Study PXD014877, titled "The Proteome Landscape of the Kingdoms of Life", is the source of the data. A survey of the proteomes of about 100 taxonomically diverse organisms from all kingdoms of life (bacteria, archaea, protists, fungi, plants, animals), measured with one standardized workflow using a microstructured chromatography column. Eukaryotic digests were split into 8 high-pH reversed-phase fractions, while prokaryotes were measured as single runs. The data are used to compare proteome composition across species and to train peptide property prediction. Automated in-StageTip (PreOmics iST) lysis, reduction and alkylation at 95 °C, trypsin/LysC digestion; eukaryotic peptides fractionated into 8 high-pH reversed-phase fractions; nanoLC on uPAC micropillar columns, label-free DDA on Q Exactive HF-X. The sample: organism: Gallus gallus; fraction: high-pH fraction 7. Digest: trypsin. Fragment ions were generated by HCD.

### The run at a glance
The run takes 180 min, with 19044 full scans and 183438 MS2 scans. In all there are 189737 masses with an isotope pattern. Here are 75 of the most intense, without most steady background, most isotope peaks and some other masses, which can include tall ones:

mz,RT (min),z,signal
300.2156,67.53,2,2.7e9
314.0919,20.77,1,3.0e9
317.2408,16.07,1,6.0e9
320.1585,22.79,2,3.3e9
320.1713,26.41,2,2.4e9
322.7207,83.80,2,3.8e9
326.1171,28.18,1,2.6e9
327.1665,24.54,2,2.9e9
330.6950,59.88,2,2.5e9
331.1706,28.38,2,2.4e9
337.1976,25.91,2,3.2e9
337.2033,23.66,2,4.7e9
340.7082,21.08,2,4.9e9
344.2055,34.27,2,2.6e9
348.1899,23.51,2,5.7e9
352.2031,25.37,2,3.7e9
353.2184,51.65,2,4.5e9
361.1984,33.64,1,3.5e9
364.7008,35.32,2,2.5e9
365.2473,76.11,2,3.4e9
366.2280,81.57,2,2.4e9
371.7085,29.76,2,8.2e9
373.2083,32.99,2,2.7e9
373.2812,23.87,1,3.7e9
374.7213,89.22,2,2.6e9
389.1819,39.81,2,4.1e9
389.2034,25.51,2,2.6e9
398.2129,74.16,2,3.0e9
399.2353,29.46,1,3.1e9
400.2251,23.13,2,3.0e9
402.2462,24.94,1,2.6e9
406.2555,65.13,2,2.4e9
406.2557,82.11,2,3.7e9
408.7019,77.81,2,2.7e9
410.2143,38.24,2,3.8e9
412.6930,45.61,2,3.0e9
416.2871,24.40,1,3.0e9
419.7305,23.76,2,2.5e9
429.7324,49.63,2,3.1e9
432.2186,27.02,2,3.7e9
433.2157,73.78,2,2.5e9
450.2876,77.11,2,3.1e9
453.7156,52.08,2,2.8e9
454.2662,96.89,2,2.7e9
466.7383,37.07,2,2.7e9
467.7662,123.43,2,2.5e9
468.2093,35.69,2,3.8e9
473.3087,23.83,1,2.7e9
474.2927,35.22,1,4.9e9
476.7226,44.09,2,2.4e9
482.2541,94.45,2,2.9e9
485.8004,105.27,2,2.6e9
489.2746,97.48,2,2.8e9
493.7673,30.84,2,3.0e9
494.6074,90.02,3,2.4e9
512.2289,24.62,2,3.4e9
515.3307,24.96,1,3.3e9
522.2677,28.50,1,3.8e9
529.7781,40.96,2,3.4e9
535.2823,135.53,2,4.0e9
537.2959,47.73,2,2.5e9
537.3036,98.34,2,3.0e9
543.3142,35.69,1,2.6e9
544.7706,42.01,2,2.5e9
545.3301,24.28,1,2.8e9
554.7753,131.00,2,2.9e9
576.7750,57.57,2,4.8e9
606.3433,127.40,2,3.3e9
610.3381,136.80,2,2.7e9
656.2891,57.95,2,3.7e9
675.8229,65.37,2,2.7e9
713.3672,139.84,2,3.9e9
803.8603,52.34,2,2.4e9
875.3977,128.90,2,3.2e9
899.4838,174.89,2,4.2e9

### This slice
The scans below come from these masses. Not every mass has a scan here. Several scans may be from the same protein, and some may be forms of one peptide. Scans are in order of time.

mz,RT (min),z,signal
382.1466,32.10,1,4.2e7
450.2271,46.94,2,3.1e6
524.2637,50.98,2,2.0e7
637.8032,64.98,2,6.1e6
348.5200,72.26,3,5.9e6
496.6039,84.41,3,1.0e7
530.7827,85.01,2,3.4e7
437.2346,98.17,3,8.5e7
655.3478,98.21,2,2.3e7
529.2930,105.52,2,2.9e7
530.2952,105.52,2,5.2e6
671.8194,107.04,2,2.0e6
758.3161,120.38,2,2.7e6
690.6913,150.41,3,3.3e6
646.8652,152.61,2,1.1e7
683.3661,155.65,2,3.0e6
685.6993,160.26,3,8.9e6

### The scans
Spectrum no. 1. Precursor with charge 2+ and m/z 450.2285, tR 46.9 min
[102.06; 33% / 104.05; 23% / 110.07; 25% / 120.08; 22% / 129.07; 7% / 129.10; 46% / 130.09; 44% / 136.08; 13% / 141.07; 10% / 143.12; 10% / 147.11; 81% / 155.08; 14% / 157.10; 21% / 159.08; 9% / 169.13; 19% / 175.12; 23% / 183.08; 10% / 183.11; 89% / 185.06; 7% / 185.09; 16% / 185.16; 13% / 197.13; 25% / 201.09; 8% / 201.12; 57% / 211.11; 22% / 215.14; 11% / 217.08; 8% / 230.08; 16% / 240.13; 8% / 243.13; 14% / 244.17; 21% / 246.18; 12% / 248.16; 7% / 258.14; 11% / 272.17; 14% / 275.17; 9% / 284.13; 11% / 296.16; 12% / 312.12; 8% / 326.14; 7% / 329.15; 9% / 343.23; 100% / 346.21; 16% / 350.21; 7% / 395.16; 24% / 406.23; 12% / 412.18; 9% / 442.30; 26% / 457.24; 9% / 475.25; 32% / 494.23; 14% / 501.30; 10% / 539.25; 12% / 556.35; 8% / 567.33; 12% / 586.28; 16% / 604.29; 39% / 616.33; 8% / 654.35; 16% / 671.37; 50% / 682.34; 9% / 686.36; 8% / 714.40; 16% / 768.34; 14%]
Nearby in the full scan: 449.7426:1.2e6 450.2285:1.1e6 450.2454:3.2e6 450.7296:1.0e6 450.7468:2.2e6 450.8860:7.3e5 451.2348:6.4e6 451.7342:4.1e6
Call: (-17.03)-QALEEAQK (99%)
Ions assigned: y1 = 147.11 | y1-H2O = 129.10 | y1-NH3 = 130.09 | y5 = 604.29 | Imm-E = 102.06 | y4 = 475.25 | y3 = 346.21 | y5-H2O = 586.28 | a2 = 155.08 | b3 = 296.16 | y2-NH3 = 258.14 | b2 = 183.08 | int. EAQ = 329.15 | y2 = 275.17 | y4-H2O = 457.24

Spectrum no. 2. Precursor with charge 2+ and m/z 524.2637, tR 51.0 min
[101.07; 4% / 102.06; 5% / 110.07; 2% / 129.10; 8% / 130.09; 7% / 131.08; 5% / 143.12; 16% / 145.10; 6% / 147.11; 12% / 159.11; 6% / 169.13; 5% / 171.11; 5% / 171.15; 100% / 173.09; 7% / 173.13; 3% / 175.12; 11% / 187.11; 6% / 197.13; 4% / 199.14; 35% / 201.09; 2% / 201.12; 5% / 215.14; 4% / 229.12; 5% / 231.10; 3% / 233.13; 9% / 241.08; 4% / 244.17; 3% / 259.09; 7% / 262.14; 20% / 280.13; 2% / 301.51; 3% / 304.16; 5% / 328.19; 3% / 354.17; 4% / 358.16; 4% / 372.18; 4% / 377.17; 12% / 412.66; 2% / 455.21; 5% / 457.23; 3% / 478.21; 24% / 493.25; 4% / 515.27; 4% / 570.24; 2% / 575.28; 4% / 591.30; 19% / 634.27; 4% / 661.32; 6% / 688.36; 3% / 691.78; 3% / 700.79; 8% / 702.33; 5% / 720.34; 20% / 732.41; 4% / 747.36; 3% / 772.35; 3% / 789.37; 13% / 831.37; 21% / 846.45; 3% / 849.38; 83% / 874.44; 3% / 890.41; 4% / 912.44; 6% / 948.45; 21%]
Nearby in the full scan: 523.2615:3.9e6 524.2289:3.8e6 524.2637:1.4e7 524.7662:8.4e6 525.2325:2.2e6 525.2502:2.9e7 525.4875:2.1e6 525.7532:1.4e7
Call: VVEELTDDK (99%)
Ions assigned: a2 = 171.15 | y7 = 849.38 | b2 = 199.14 | y4 = 478.21 | y8 = 948.45 | y7-H2O = 831.37 | y6 = 720.34 | y2 = 262.14 | y5 = 591.30 | y3 = 377.17 | y1 = 147.11 | y1-H2O = 129.10 | int. EE = 259.09 | y1-NH3 = 130.09 | int. VE = 229.12 | Imm-E = 102.06 | int. VE-CO = 201.12 | y6-H2O = 702.33 | int. VEE = 358.16 | int. LT-H2O = 197.13 | int. EEL-H2O = 354.17 | int. EE-H2O = 241.08 | int. LT = 215.14 | int. EEL = 372.18 | b3 = 328.19 | b4 = 457.23 | y4-NH3++ = 231.10

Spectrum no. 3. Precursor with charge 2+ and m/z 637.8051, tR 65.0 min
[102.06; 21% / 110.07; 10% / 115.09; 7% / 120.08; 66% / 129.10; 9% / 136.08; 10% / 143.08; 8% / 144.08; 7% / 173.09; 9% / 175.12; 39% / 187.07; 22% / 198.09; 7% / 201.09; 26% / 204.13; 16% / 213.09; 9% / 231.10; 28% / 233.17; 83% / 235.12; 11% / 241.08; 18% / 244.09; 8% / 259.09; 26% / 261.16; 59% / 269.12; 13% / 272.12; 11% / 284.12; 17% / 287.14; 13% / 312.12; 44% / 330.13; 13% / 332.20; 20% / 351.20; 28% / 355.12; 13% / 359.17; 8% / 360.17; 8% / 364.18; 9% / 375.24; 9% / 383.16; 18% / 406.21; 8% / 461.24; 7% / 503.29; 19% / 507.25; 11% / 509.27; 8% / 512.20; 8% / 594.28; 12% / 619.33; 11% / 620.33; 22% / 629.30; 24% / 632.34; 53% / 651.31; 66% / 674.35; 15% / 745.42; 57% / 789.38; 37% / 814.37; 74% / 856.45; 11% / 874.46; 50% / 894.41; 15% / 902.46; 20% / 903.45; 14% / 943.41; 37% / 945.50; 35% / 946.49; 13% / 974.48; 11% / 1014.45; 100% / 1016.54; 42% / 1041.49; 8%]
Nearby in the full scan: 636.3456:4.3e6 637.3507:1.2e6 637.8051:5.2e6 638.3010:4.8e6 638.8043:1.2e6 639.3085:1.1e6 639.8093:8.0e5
Call: FLAEYGSGTSSR (99%)
Ions assigned: y10 = 1014.45 | a2 = 233.17 | y8 = 814.37 | y7 = 651.31 | Imm-F = 120.08 | b2 = 261.16 | y1 = 175.12 | y9 = 943.41 | int. AE = 201.09 | Imm-E = 102.06 | b3 = 332.20 | y6 = 594.28 | y5 = 507.25 | Imm-Y = 136.08 | int. AE-CO = 173.09 | b4 = 461.24
Probably mixed in: EEAAEIEQTVR (2+, m/z 637.82): b2 = 259.09 | b3 = 330.13 | y3 = 375.24 | y4 = 503.29 | y5 = 632.34 | y6 = 745.42 | y7 = 874.46 | y8 = 945.50 | y9 = 1016.54

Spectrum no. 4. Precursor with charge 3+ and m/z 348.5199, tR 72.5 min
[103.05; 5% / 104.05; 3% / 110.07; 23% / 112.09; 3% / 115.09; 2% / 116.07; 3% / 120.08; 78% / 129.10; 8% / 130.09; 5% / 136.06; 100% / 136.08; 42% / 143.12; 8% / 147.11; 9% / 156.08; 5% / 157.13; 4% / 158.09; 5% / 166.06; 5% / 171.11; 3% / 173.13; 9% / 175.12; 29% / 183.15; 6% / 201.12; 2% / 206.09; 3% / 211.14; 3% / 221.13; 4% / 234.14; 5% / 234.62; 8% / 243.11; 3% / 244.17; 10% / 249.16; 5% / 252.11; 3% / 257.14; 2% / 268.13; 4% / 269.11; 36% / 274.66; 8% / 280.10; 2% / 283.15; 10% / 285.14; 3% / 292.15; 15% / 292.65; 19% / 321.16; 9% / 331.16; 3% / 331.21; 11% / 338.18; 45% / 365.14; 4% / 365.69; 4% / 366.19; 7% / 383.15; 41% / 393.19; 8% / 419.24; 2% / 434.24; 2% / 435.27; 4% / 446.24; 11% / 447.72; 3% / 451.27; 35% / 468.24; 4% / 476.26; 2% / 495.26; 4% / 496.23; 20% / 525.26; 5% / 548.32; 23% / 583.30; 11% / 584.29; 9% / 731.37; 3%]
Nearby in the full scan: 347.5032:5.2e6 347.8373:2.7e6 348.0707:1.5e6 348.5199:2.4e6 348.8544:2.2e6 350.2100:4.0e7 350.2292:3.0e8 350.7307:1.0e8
Call: MHNLPLYR (98%)
Ions assigned: y2 = 338.18 | Imm-Y = 136.08 | b3 = 383.15 | b2 = 269.11 | y3 = 451.27 | y1 = 175.12 | y4 = 548.32 | Imm-H = 110.07 | b4 = 496.23 | y5++ = 331.21 | y2-NH3 = 321.16 | y4++ = 274.66 | int. LP-CO = 183.15 | y1-NH3 = 158.09 | b3-H2O = 365.14 | int. LP = 211.14 | Imm-R-NH3 = 112.09 | Imm-M = 104.05 | int. HN = 252.11 | y3-NH3 = 434.24

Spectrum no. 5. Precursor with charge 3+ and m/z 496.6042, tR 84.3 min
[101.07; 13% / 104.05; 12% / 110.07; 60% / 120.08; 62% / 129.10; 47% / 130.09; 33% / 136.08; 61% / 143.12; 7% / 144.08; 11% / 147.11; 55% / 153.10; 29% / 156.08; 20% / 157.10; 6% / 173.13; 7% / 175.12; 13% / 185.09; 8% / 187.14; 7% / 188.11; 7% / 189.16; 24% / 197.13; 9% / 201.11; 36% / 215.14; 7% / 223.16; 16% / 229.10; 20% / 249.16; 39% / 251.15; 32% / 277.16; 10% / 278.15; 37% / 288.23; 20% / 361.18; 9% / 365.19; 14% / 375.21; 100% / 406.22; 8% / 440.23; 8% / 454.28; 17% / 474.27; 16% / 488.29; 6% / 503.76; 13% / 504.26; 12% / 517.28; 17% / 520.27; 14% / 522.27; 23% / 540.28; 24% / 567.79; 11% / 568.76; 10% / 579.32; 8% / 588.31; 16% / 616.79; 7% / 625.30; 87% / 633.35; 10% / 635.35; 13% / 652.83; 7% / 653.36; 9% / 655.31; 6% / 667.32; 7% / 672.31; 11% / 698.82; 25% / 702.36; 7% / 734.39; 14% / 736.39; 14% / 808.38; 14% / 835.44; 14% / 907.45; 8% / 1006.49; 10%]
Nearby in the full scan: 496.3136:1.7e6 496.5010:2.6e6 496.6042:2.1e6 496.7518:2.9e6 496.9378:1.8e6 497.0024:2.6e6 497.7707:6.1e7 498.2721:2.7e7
Call: HLTTSITTLNHLH (99%)
Ions assigned: Imm-H = 110.07 | b2 = 251.15 | b5 = 540.28 | b5-H2O = 522.27 | y1 = 156.08 | a2 = 223.16 | int. LNH = 365.19 | y7 = 835.44 | y4 = 520.27 | b7-H2O = 736.39 | y6 = 734.39 | b6-H2O = 635.35 | y5 = 633.35 | b6 = 653.36 | y3 = 406.22

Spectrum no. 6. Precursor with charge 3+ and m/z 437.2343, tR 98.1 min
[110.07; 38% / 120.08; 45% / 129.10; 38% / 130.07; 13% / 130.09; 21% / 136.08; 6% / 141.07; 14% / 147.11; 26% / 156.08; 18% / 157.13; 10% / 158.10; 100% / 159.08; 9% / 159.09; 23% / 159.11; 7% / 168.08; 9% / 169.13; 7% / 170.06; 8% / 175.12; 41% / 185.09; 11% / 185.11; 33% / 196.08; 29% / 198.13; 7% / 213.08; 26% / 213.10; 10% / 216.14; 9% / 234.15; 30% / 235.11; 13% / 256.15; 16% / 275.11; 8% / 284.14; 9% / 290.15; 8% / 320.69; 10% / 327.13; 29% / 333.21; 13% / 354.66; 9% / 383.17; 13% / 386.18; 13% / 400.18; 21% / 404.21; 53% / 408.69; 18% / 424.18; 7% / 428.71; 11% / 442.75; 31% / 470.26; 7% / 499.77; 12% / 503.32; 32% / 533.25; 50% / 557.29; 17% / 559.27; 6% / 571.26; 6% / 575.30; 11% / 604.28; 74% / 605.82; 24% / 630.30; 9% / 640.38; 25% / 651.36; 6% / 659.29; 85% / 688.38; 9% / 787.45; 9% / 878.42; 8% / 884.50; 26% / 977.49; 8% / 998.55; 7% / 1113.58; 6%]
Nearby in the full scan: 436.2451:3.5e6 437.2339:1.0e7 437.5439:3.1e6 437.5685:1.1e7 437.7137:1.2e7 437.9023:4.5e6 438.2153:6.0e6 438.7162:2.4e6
Call: VPDNPFHGIVSK (99%)
Ions assigned: y11+++ = 404.21 | Imm-F = 120.08 | Imm-H = 110.07 | y1-H2O = 129.10 | y5 = 503.32 | y8++ = 442.75 | y2 = 234.15 | int. PDN = 327.13 | y1 = 147.11 | y8 = 884.50 | y6 = 640.38 | y11++ = 605.82 | y1-NH3 = 130.09 | y10++ = 557.29 | y3 = 333.21 | y9++ = 499.77 | y6++ = 320.69 | y7 = 787.45 | y2-H2O = 216.14 | b9 = 977.49 | a2 = 169.13 | y9 = 998.55 | int. PDNP = 424.18 | int. PFHGIV = 651.36 | y10 = 1113.58

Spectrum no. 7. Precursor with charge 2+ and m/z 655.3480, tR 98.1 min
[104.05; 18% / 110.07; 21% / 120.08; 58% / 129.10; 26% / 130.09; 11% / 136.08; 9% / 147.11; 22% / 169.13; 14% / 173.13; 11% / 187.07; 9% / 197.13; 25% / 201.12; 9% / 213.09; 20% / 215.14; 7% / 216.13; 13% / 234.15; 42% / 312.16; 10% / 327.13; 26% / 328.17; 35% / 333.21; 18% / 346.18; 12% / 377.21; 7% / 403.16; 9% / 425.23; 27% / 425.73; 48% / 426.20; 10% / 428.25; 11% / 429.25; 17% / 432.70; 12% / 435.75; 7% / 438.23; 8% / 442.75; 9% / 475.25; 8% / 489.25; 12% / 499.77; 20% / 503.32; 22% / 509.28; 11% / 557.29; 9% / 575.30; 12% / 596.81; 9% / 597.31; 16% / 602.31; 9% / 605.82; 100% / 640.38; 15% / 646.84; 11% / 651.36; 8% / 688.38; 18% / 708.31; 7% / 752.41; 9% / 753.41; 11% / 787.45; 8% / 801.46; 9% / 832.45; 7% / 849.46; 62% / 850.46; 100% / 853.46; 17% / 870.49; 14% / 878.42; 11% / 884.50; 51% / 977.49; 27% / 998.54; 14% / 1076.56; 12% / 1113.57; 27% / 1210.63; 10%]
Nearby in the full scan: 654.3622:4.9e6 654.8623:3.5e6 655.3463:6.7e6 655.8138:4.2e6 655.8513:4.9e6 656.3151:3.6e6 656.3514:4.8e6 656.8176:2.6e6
The same neutral mass as scan 6, at another charge and at about the same time. Recurring here: scan 6's y7, y8, y8++, y9, y9++, y10, y10++ and y11++.
Call: VPDNPFHGIVSK (99%)
Ions assigned: y11++ = 605.82 | Imm-F = 120.08 | y8 = 884.50 | y2 = 234.15 | b9 = 977.49 | y10 = 1113.57 | y1-H2O = 129.10 | int. PDN = 327.13 | b2 = 197.13 | y5 = 503.32 | y1 = 147.11 | Imm-H = 110.07 | int. PD = 213.09 | y9++ = 499.77 | y3 = 333.21 | y11-NH3++ = 597.31 | y6 = 640.38 | y9 = 998.54 | a2 = 169.13 | y2-H2O = 216.13 | b10 = 1076.56 | b9++ = 489.25 | b8++ = 432.70 | y1-NH3 = 130.09 | precursor-NH3++ = 646.84 | b3 = 312.16 | y11 = 1210.63 | b4 = 426.20 | y11-H2O++ = 596.81 | y8++ = 442.75 | y10++ = 557.29 | y7 = 787.45 | int. PFHGIV = 651.36 | int. PDNPFH = 708.31

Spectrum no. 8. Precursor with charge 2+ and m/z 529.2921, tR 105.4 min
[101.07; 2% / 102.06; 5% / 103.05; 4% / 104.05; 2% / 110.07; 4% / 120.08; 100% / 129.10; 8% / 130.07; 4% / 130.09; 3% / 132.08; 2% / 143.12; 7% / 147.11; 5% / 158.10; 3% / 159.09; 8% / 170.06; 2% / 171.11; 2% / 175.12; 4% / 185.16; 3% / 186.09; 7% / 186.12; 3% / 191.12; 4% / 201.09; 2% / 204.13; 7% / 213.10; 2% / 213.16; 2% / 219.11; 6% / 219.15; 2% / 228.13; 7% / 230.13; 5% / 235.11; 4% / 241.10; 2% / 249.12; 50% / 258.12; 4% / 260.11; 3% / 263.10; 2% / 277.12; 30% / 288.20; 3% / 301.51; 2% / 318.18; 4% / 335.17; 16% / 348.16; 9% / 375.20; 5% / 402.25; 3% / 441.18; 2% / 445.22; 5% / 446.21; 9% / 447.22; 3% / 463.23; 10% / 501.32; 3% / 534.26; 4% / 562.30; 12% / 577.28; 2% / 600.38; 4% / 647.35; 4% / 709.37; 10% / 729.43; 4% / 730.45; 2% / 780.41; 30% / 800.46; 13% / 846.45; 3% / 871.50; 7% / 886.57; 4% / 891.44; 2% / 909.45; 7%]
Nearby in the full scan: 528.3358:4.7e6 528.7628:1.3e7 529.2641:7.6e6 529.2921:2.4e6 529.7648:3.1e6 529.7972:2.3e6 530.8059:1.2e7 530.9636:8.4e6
Call: WAAEVVGGLR (90%)
Ions assigned: y8 = 800.46 | Imm-W = 159.09 | y9 = 871.50 | Imm-E = 102.06 | a2 = 230.13 | y6 = 600.38 | b2 = 258.12 | y7 = 729.43 | y1 = 175.12 | y5 = 501.32 | y2 = 288.20 | y4 = 402.25
Probably mixed in: FEAFVQMGK (2+, m/z 528.76): y1 = 147.11 | y2 = 204.13 | b2 = 277.12 | y3 = 335.17 | b3 = 348.16 | y4 = 463.23 | y5 = 562.30 | y6 = 709.37 | y7 = 780.41 | y8 = 909.45

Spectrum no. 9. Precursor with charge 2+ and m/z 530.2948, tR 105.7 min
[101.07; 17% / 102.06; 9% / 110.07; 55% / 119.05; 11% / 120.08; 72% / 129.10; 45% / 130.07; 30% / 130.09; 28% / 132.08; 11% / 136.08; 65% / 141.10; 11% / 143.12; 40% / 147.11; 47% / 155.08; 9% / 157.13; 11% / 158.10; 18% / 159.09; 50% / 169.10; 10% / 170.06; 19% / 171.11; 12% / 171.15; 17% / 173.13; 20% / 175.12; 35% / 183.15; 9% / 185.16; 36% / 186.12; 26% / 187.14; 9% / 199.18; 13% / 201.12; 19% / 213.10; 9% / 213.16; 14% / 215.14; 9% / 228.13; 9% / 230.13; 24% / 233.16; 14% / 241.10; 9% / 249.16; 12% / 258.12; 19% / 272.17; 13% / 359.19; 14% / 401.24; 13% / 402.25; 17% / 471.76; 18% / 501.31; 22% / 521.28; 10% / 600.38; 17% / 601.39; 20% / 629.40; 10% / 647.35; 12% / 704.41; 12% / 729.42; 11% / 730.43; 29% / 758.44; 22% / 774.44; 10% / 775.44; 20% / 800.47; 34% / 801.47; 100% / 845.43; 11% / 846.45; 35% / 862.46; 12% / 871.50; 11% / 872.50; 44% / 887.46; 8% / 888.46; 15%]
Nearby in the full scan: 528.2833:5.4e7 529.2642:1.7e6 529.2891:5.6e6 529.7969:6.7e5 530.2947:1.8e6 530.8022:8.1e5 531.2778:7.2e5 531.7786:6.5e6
Call: WAAEVVGGLR as its M+2 isotope (98%)
Ions assigned: y8 isotope = 801.47 | Imm-W = 159.09 | y9 isotope = 872.50 | y1 = 175.12 | y8 = 800.47 | y7 isotope = 730.43 | a2 = 230.13 | y5 = 501.31 | y6 isotope = 601.39 | b2 = 258.12 | y4 = 402.25 | y6 = 600.38 | y7 = 729.42 | y9 = 871.50 | Imm-E = 102.06

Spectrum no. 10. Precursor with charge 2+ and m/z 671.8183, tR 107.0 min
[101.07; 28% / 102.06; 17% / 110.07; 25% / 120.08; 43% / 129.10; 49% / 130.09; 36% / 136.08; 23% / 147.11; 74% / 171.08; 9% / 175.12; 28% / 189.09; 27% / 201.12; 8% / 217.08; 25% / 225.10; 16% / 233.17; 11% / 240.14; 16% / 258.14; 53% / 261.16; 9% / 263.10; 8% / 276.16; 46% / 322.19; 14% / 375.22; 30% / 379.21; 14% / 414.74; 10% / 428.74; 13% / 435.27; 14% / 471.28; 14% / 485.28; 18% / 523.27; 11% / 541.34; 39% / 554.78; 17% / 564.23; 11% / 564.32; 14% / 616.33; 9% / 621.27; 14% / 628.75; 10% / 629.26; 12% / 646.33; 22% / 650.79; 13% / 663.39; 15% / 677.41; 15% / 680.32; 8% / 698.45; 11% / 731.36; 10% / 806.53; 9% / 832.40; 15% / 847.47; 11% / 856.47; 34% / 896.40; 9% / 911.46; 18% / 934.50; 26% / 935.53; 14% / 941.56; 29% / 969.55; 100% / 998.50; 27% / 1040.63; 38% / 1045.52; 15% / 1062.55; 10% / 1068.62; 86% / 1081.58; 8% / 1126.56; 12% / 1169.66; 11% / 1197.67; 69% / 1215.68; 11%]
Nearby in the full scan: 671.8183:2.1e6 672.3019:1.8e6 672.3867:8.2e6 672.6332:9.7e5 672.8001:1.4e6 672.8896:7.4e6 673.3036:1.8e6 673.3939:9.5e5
Call: SEQSSM(+15.99)LELFR (99%)
Ions assigned: Imm-F = 120.08 | y1 = 175.12 | Imm-Q = 101.07 | a2 = 189.09 | y8 = 998.50 | y8-CH4SO = 934.50 | b2 = 217.08 | y7 = 911.46 | Imm-E = 102.06 | y9-H2O++ = 554.78 | y5 = 677.41 | y3 = 435.27 | y4 = 564.32 | y2 = 322.19 | y9 = 1126.56 | y7-CH4SO = 847.47
Probably mixed in: FDNLRPLIVEK (2+, m/z 672.39): y1 = 147.11 | b2 = 263.10 | y2 = 276.16 | y3 = 375.22 | b5 = 646.33 | y6 = 698.45 | b7 = 856.47 | b8 = 969.55 | b9 = 1068.62 | b10 = 1197.67

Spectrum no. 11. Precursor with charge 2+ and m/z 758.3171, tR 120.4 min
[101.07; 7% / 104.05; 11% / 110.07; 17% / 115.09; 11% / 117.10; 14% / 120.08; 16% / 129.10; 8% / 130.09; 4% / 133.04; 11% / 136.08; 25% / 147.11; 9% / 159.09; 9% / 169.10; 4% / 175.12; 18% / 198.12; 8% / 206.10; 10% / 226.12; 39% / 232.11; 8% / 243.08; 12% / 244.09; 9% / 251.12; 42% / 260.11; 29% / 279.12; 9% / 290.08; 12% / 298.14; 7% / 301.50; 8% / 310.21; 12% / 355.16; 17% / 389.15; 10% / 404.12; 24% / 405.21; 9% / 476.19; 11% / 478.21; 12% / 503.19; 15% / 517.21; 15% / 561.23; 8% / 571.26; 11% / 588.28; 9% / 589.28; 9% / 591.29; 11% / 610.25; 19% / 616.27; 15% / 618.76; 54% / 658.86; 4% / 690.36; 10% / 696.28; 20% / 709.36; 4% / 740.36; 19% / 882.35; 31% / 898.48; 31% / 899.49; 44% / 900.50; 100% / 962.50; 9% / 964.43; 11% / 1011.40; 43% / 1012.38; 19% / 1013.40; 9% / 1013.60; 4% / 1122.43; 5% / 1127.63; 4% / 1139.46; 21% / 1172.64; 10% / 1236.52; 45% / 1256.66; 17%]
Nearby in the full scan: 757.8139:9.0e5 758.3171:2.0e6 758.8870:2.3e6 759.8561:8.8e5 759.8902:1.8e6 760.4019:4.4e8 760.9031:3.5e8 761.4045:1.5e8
Call: MFPQEWC(+57.02)MTER as its M+1 isotope (99%)
Ions assigned: y9++ = 618.76 | y9 = 1236.52 | y7 = 1011.40 | a2 = 251.12 | y6 = 882.35 | y8 = 1139.46 | y5 = 696.28 | y9-NH3++ = 610.25 | y1 = 175.12 | int. PQE = 355.16 | Imm-F = 120.08 | Imm-C(cam) = 133.04 | Imm-M = 104.05 | Imm-W = 159.09 | b2 = 279.12 | y3 = 405.21 | y8-H2O++ = 561.23 | Imm-Q = 101.07 | y8-NH3 = 1122.43

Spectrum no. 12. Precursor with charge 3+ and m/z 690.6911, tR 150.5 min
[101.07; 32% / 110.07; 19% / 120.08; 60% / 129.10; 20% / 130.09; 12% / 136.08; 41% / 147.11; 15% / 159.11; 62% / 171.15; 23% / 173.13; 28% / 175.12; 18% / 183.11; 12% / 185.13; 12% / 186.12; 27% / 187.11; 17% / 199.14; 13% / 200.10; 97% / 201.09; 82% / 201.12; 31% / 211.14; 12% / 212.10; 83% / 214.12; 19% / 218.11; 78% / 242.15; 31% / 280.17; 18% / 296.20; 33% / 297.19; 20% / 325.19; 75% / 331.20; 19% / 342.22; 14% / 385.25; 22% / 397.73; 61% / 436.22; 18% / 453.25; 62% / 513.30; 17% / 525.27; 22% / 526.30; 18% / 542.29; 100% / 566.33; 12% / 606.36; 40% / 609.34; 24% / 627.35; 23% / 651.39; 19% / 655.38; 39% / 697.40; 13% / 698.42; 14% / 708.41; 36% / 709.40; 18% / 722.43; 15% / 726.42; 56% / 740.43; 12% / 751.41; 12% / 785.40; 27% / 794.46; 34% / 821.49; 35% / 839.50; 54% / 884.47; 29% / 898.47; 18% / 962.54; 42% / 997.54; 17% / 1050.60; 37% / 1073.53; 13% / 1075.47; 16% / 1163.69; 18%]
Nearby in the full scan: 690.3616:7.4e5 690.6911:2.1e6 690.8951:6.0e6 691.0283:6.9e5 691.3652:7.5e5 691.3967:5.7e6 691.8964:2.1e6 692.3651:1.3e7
Call: VVM(+15.99)APHEPPVVFVDNYIK (90%)
Ions assigned: Imm-F = 120.08 | Imm-Y = 136.08 | a2 = 171.15 | y1-H2O = 129.10 | Imm-H = 110.07 | y7 = 898.47 | y8 = 997.54 | y1 = 147.11 | b2 = 199.14 | b10 = 1073.53 | y6 = 751.41 | y1-NH3 = 130.09

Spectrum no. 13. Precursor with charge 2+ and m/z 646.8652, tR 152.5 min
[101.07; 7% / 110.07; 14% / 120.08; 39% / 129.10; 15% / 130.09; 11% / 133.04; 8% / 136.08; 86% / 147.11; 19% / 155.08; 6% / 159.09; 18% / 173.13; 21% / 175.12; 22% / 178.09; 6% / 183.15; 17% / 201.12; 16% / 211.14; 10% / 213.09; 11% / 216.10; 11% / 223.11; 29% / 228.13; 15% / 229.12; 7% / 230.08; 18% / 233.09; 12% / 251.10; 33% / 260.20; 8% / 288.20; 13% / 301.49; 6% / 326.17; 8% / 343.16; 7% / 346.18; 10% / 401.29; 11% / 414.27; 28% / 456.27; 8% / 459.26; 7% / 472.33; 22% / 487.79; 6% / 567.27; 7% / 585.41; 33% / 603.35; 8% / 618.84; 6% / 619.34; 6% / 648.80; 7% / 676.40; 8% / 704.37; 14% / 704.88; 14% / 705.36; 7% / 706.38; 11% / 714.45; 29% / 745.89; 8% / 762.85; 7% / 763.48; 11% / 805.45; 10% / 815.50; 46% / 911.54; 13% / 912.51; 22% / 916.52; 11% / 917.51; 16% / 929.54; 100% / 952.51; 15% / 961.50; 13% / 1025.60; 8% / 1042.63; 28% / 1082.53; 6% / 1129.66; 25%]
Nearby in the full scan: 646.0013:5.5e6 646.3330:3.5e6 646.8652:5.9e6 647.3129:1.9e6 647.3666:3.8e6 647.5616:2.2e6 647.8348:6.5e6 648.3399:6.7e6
Call: YSINTELALLR (99%)
Ions assigned: y8 = 929.54 | Imm-Y = 136.08 | y7 = 815.50 | y5 = 585.41 | b2 = 251.10 | a2 = 223.11 | y6 = 714.45 | y9 = 1042.63 | y10 = 1129.66 | y1 = 175.12 | y4 = 472.33 | y8-NH3 = 912.51 | int. SI-CO = 173.13 | int. SI = 201.12 | int. IN = 228.13 | y8-H2O = 911.54 | y2 = 288.20 | b2-H2O = 233.09 | y3 = 401.29 | int. NT = 216.10 | b3-H2O = 346.18 | y9-NH3 = 1025.60 | y8-H2O++ = 456.27

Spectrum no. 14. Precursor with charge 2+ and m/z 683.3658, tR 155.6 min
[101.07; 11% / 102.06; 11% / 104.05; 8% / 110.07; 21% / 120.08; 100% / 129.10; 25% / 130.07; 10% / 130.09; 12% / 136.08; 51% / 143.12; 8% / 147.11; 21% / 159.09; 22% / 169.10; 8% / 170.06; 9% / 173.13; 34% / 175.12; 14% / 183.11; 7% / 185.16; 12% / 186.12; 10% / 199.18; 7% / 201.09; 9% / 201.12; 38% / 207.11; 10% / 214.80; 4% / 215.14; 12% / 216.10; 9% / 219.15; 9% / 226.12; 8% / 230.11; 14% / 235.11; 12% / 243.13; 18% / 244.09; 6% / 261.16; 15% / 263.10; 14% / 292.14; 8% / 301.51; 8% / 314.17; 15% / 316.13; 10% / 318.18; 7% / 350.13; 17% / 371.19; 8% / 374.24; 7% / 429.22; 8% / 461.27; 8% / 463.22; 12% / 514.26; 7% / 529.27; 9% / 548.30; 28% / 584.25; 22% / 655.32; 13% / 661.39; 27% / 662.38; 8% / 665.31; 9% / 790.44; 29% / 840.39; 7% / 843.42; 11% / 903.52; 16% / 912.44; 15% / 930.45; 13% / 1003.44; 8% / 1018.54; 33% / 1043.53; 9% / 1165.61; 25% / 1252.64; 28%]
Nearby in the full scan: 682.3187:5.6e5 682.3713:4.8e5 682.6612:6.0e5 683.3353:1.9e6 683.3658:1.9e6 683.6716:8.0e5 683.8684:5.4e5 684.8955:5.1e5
Call: ISFDLEISSLNK (99%)
Ions assigned: Imm-F = 120.08 | b2 = 201.12 | a2 = 173.13 | y9 = 1018.54 | y7 = 790.44 | y5 = 548.30 | y11 = 1252.64 | y6 = 661.39 | y10 = 1165.61 | y1-H2O = 129.10 | y1 = 147.11 | int. LE = 243.13 | int. SFD = 350.13 | y8 = 903.52 | y2 = 261.16 | int. FD = 263.10 | int. LE-CO = 215.14 | int. SF = 235.11 | y1-NH3 = 130.09 | b4 = 463.22 | Imm-E = 102.06 | int. SF-CO = 207.11 | y4 = 461.27 | b2-H2O = 183.11 | y3 = 374.24

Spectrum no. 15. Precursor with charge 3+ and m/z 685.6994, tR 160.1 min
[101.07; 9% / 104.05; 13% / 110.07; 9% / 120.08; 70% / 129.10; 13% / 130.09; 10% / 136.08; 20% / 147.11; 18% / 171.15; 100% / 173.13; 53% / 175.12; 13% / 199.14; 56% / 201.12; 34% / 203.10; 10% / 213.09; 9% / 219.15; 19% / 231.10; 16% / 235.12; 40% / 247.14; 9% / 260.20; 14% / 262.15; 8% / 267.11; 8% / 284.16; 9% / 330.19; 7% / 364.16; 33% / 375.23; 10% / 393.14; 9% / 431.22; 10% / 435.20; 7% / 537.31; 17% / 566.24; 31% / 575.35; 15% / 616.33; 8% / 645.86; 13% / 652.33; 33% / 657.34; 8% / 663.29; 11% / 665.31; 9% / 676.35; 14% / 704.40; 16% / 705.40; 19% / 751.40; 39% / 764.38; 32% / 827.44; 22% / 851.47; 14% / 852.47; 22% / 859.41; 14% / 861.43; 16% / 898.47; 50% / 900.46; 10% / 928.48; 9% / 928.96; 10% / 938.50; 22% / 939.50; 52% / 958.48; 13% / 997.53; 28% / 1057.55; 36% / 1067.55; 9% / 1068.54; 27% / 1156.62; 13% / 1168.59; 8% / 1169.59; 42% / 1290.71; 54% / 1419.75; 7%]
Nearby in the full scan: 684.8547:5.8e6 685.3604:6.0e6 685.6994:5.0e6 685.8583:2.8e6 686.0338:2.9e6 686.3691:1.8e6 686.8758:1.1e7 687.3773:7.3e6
Call: VVMAPHEPPVVFVDNYIK as its M+1 isotope (99%)
Ions assigned: a2 = 171.15 | Imm-F = 120.08 | b2 = 199.14 | y11 = 1290.71 | y7 = 898.47 | int. PH = 235.12 | y6 = 751.40 | b10 = 1057.55 | y5 = 652.33 | int. PHE = 364.16 | b7 = 764.38 | y8 = 997.53 | y14++ = 827.44 | Imm-Y = 136.08 | int. VF-CO = 219.15 | y1 = 147.11 | y4 = 537.31 | b8 = 861.43 | y2 = 260.20 | y1-H2O = 129.10 | Imm-M = 104.05 | b11 = 1156.62 | b9 = 958.48 | y11++ = 645.86 | y1-NH3 = 130.09 | b8++ = 431.22 | y16++ = 928.48 | Imm-H = 110.07 | int. DNY = 393.14 | int. VF = 247.14 | int. PHEPPV = 657.34 | int. HE = 267.11 | int. APHE = 435.20 | y12 = 1419.75 | b3 = 330.19

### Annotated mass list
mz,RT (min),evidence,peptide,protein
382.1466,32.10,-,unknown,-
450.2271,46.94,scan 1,(-17.03)-QALEEAQK,VPS53
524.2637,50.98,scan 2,VVEELTDDK,HDDC3
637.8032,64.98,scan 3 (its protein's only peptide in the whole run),FLAEYGSGTSSR,DAD1 (rests on one peptide)
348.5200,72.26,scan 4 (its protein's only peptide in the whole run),MHNLPLYR,MRPL49 (rests on one peptide)
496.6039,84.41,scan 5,HLTTSITTLNHLH,VPS53
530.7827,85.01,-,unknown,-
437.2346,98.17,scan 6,VPDNPFHGIVSK,VPS53
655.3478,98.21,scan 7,VPDNPFHGIVSK,VPS53
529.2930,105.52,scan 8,WAAEVVGGLR,HDDC3
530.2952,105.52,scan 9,WAAEVVGGLR as its M+2 isotope,HDDC3
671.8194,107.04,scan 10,SEQSSM(+15.99)LELFR,VPS53
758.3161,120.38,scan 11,MFPQEWC(+57.02)MTER as its M+1 isotope,VPS53
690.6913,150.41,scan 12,VVM(+15.99)APHEPPVVFVDNYIK,VPS53
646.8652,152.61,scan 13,YSINTELALLR,RGS14
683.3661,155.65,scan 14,ISFDLEISSLNK,RGS14
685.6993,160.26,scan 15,VVMAPHEPPVVFVDNYIK as its M+1 isotope,VPS53

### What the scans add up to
- Scans 1, 5, 6, 7, 10, 11, 12 and 15: 6 peptides of Vacuolar protein sorting-associated protein 53 homolog (VPS53, Q5ZLD7). These scans cover residues 94-101, 140-152, 304-314, 411-422, 741-758 and 780-790 of its 831 residues.
- Scans 2, 8 and 9: 2 peptides of Guanosine-3',5'-bis(diphosphate) 3'-pyrophosphohydrolase MESH1 (HDDC3, A0A8V0X4C9). These scans cover residues 131-139 and 195-204 of its 231 residues.
- Scans 13 and 14: 2 peptides of Regulator of G protein signaling 14 (RGS14, A0A8V0YCJ2). These scans cover residues 163-174 and 197-207 of its 366 residues.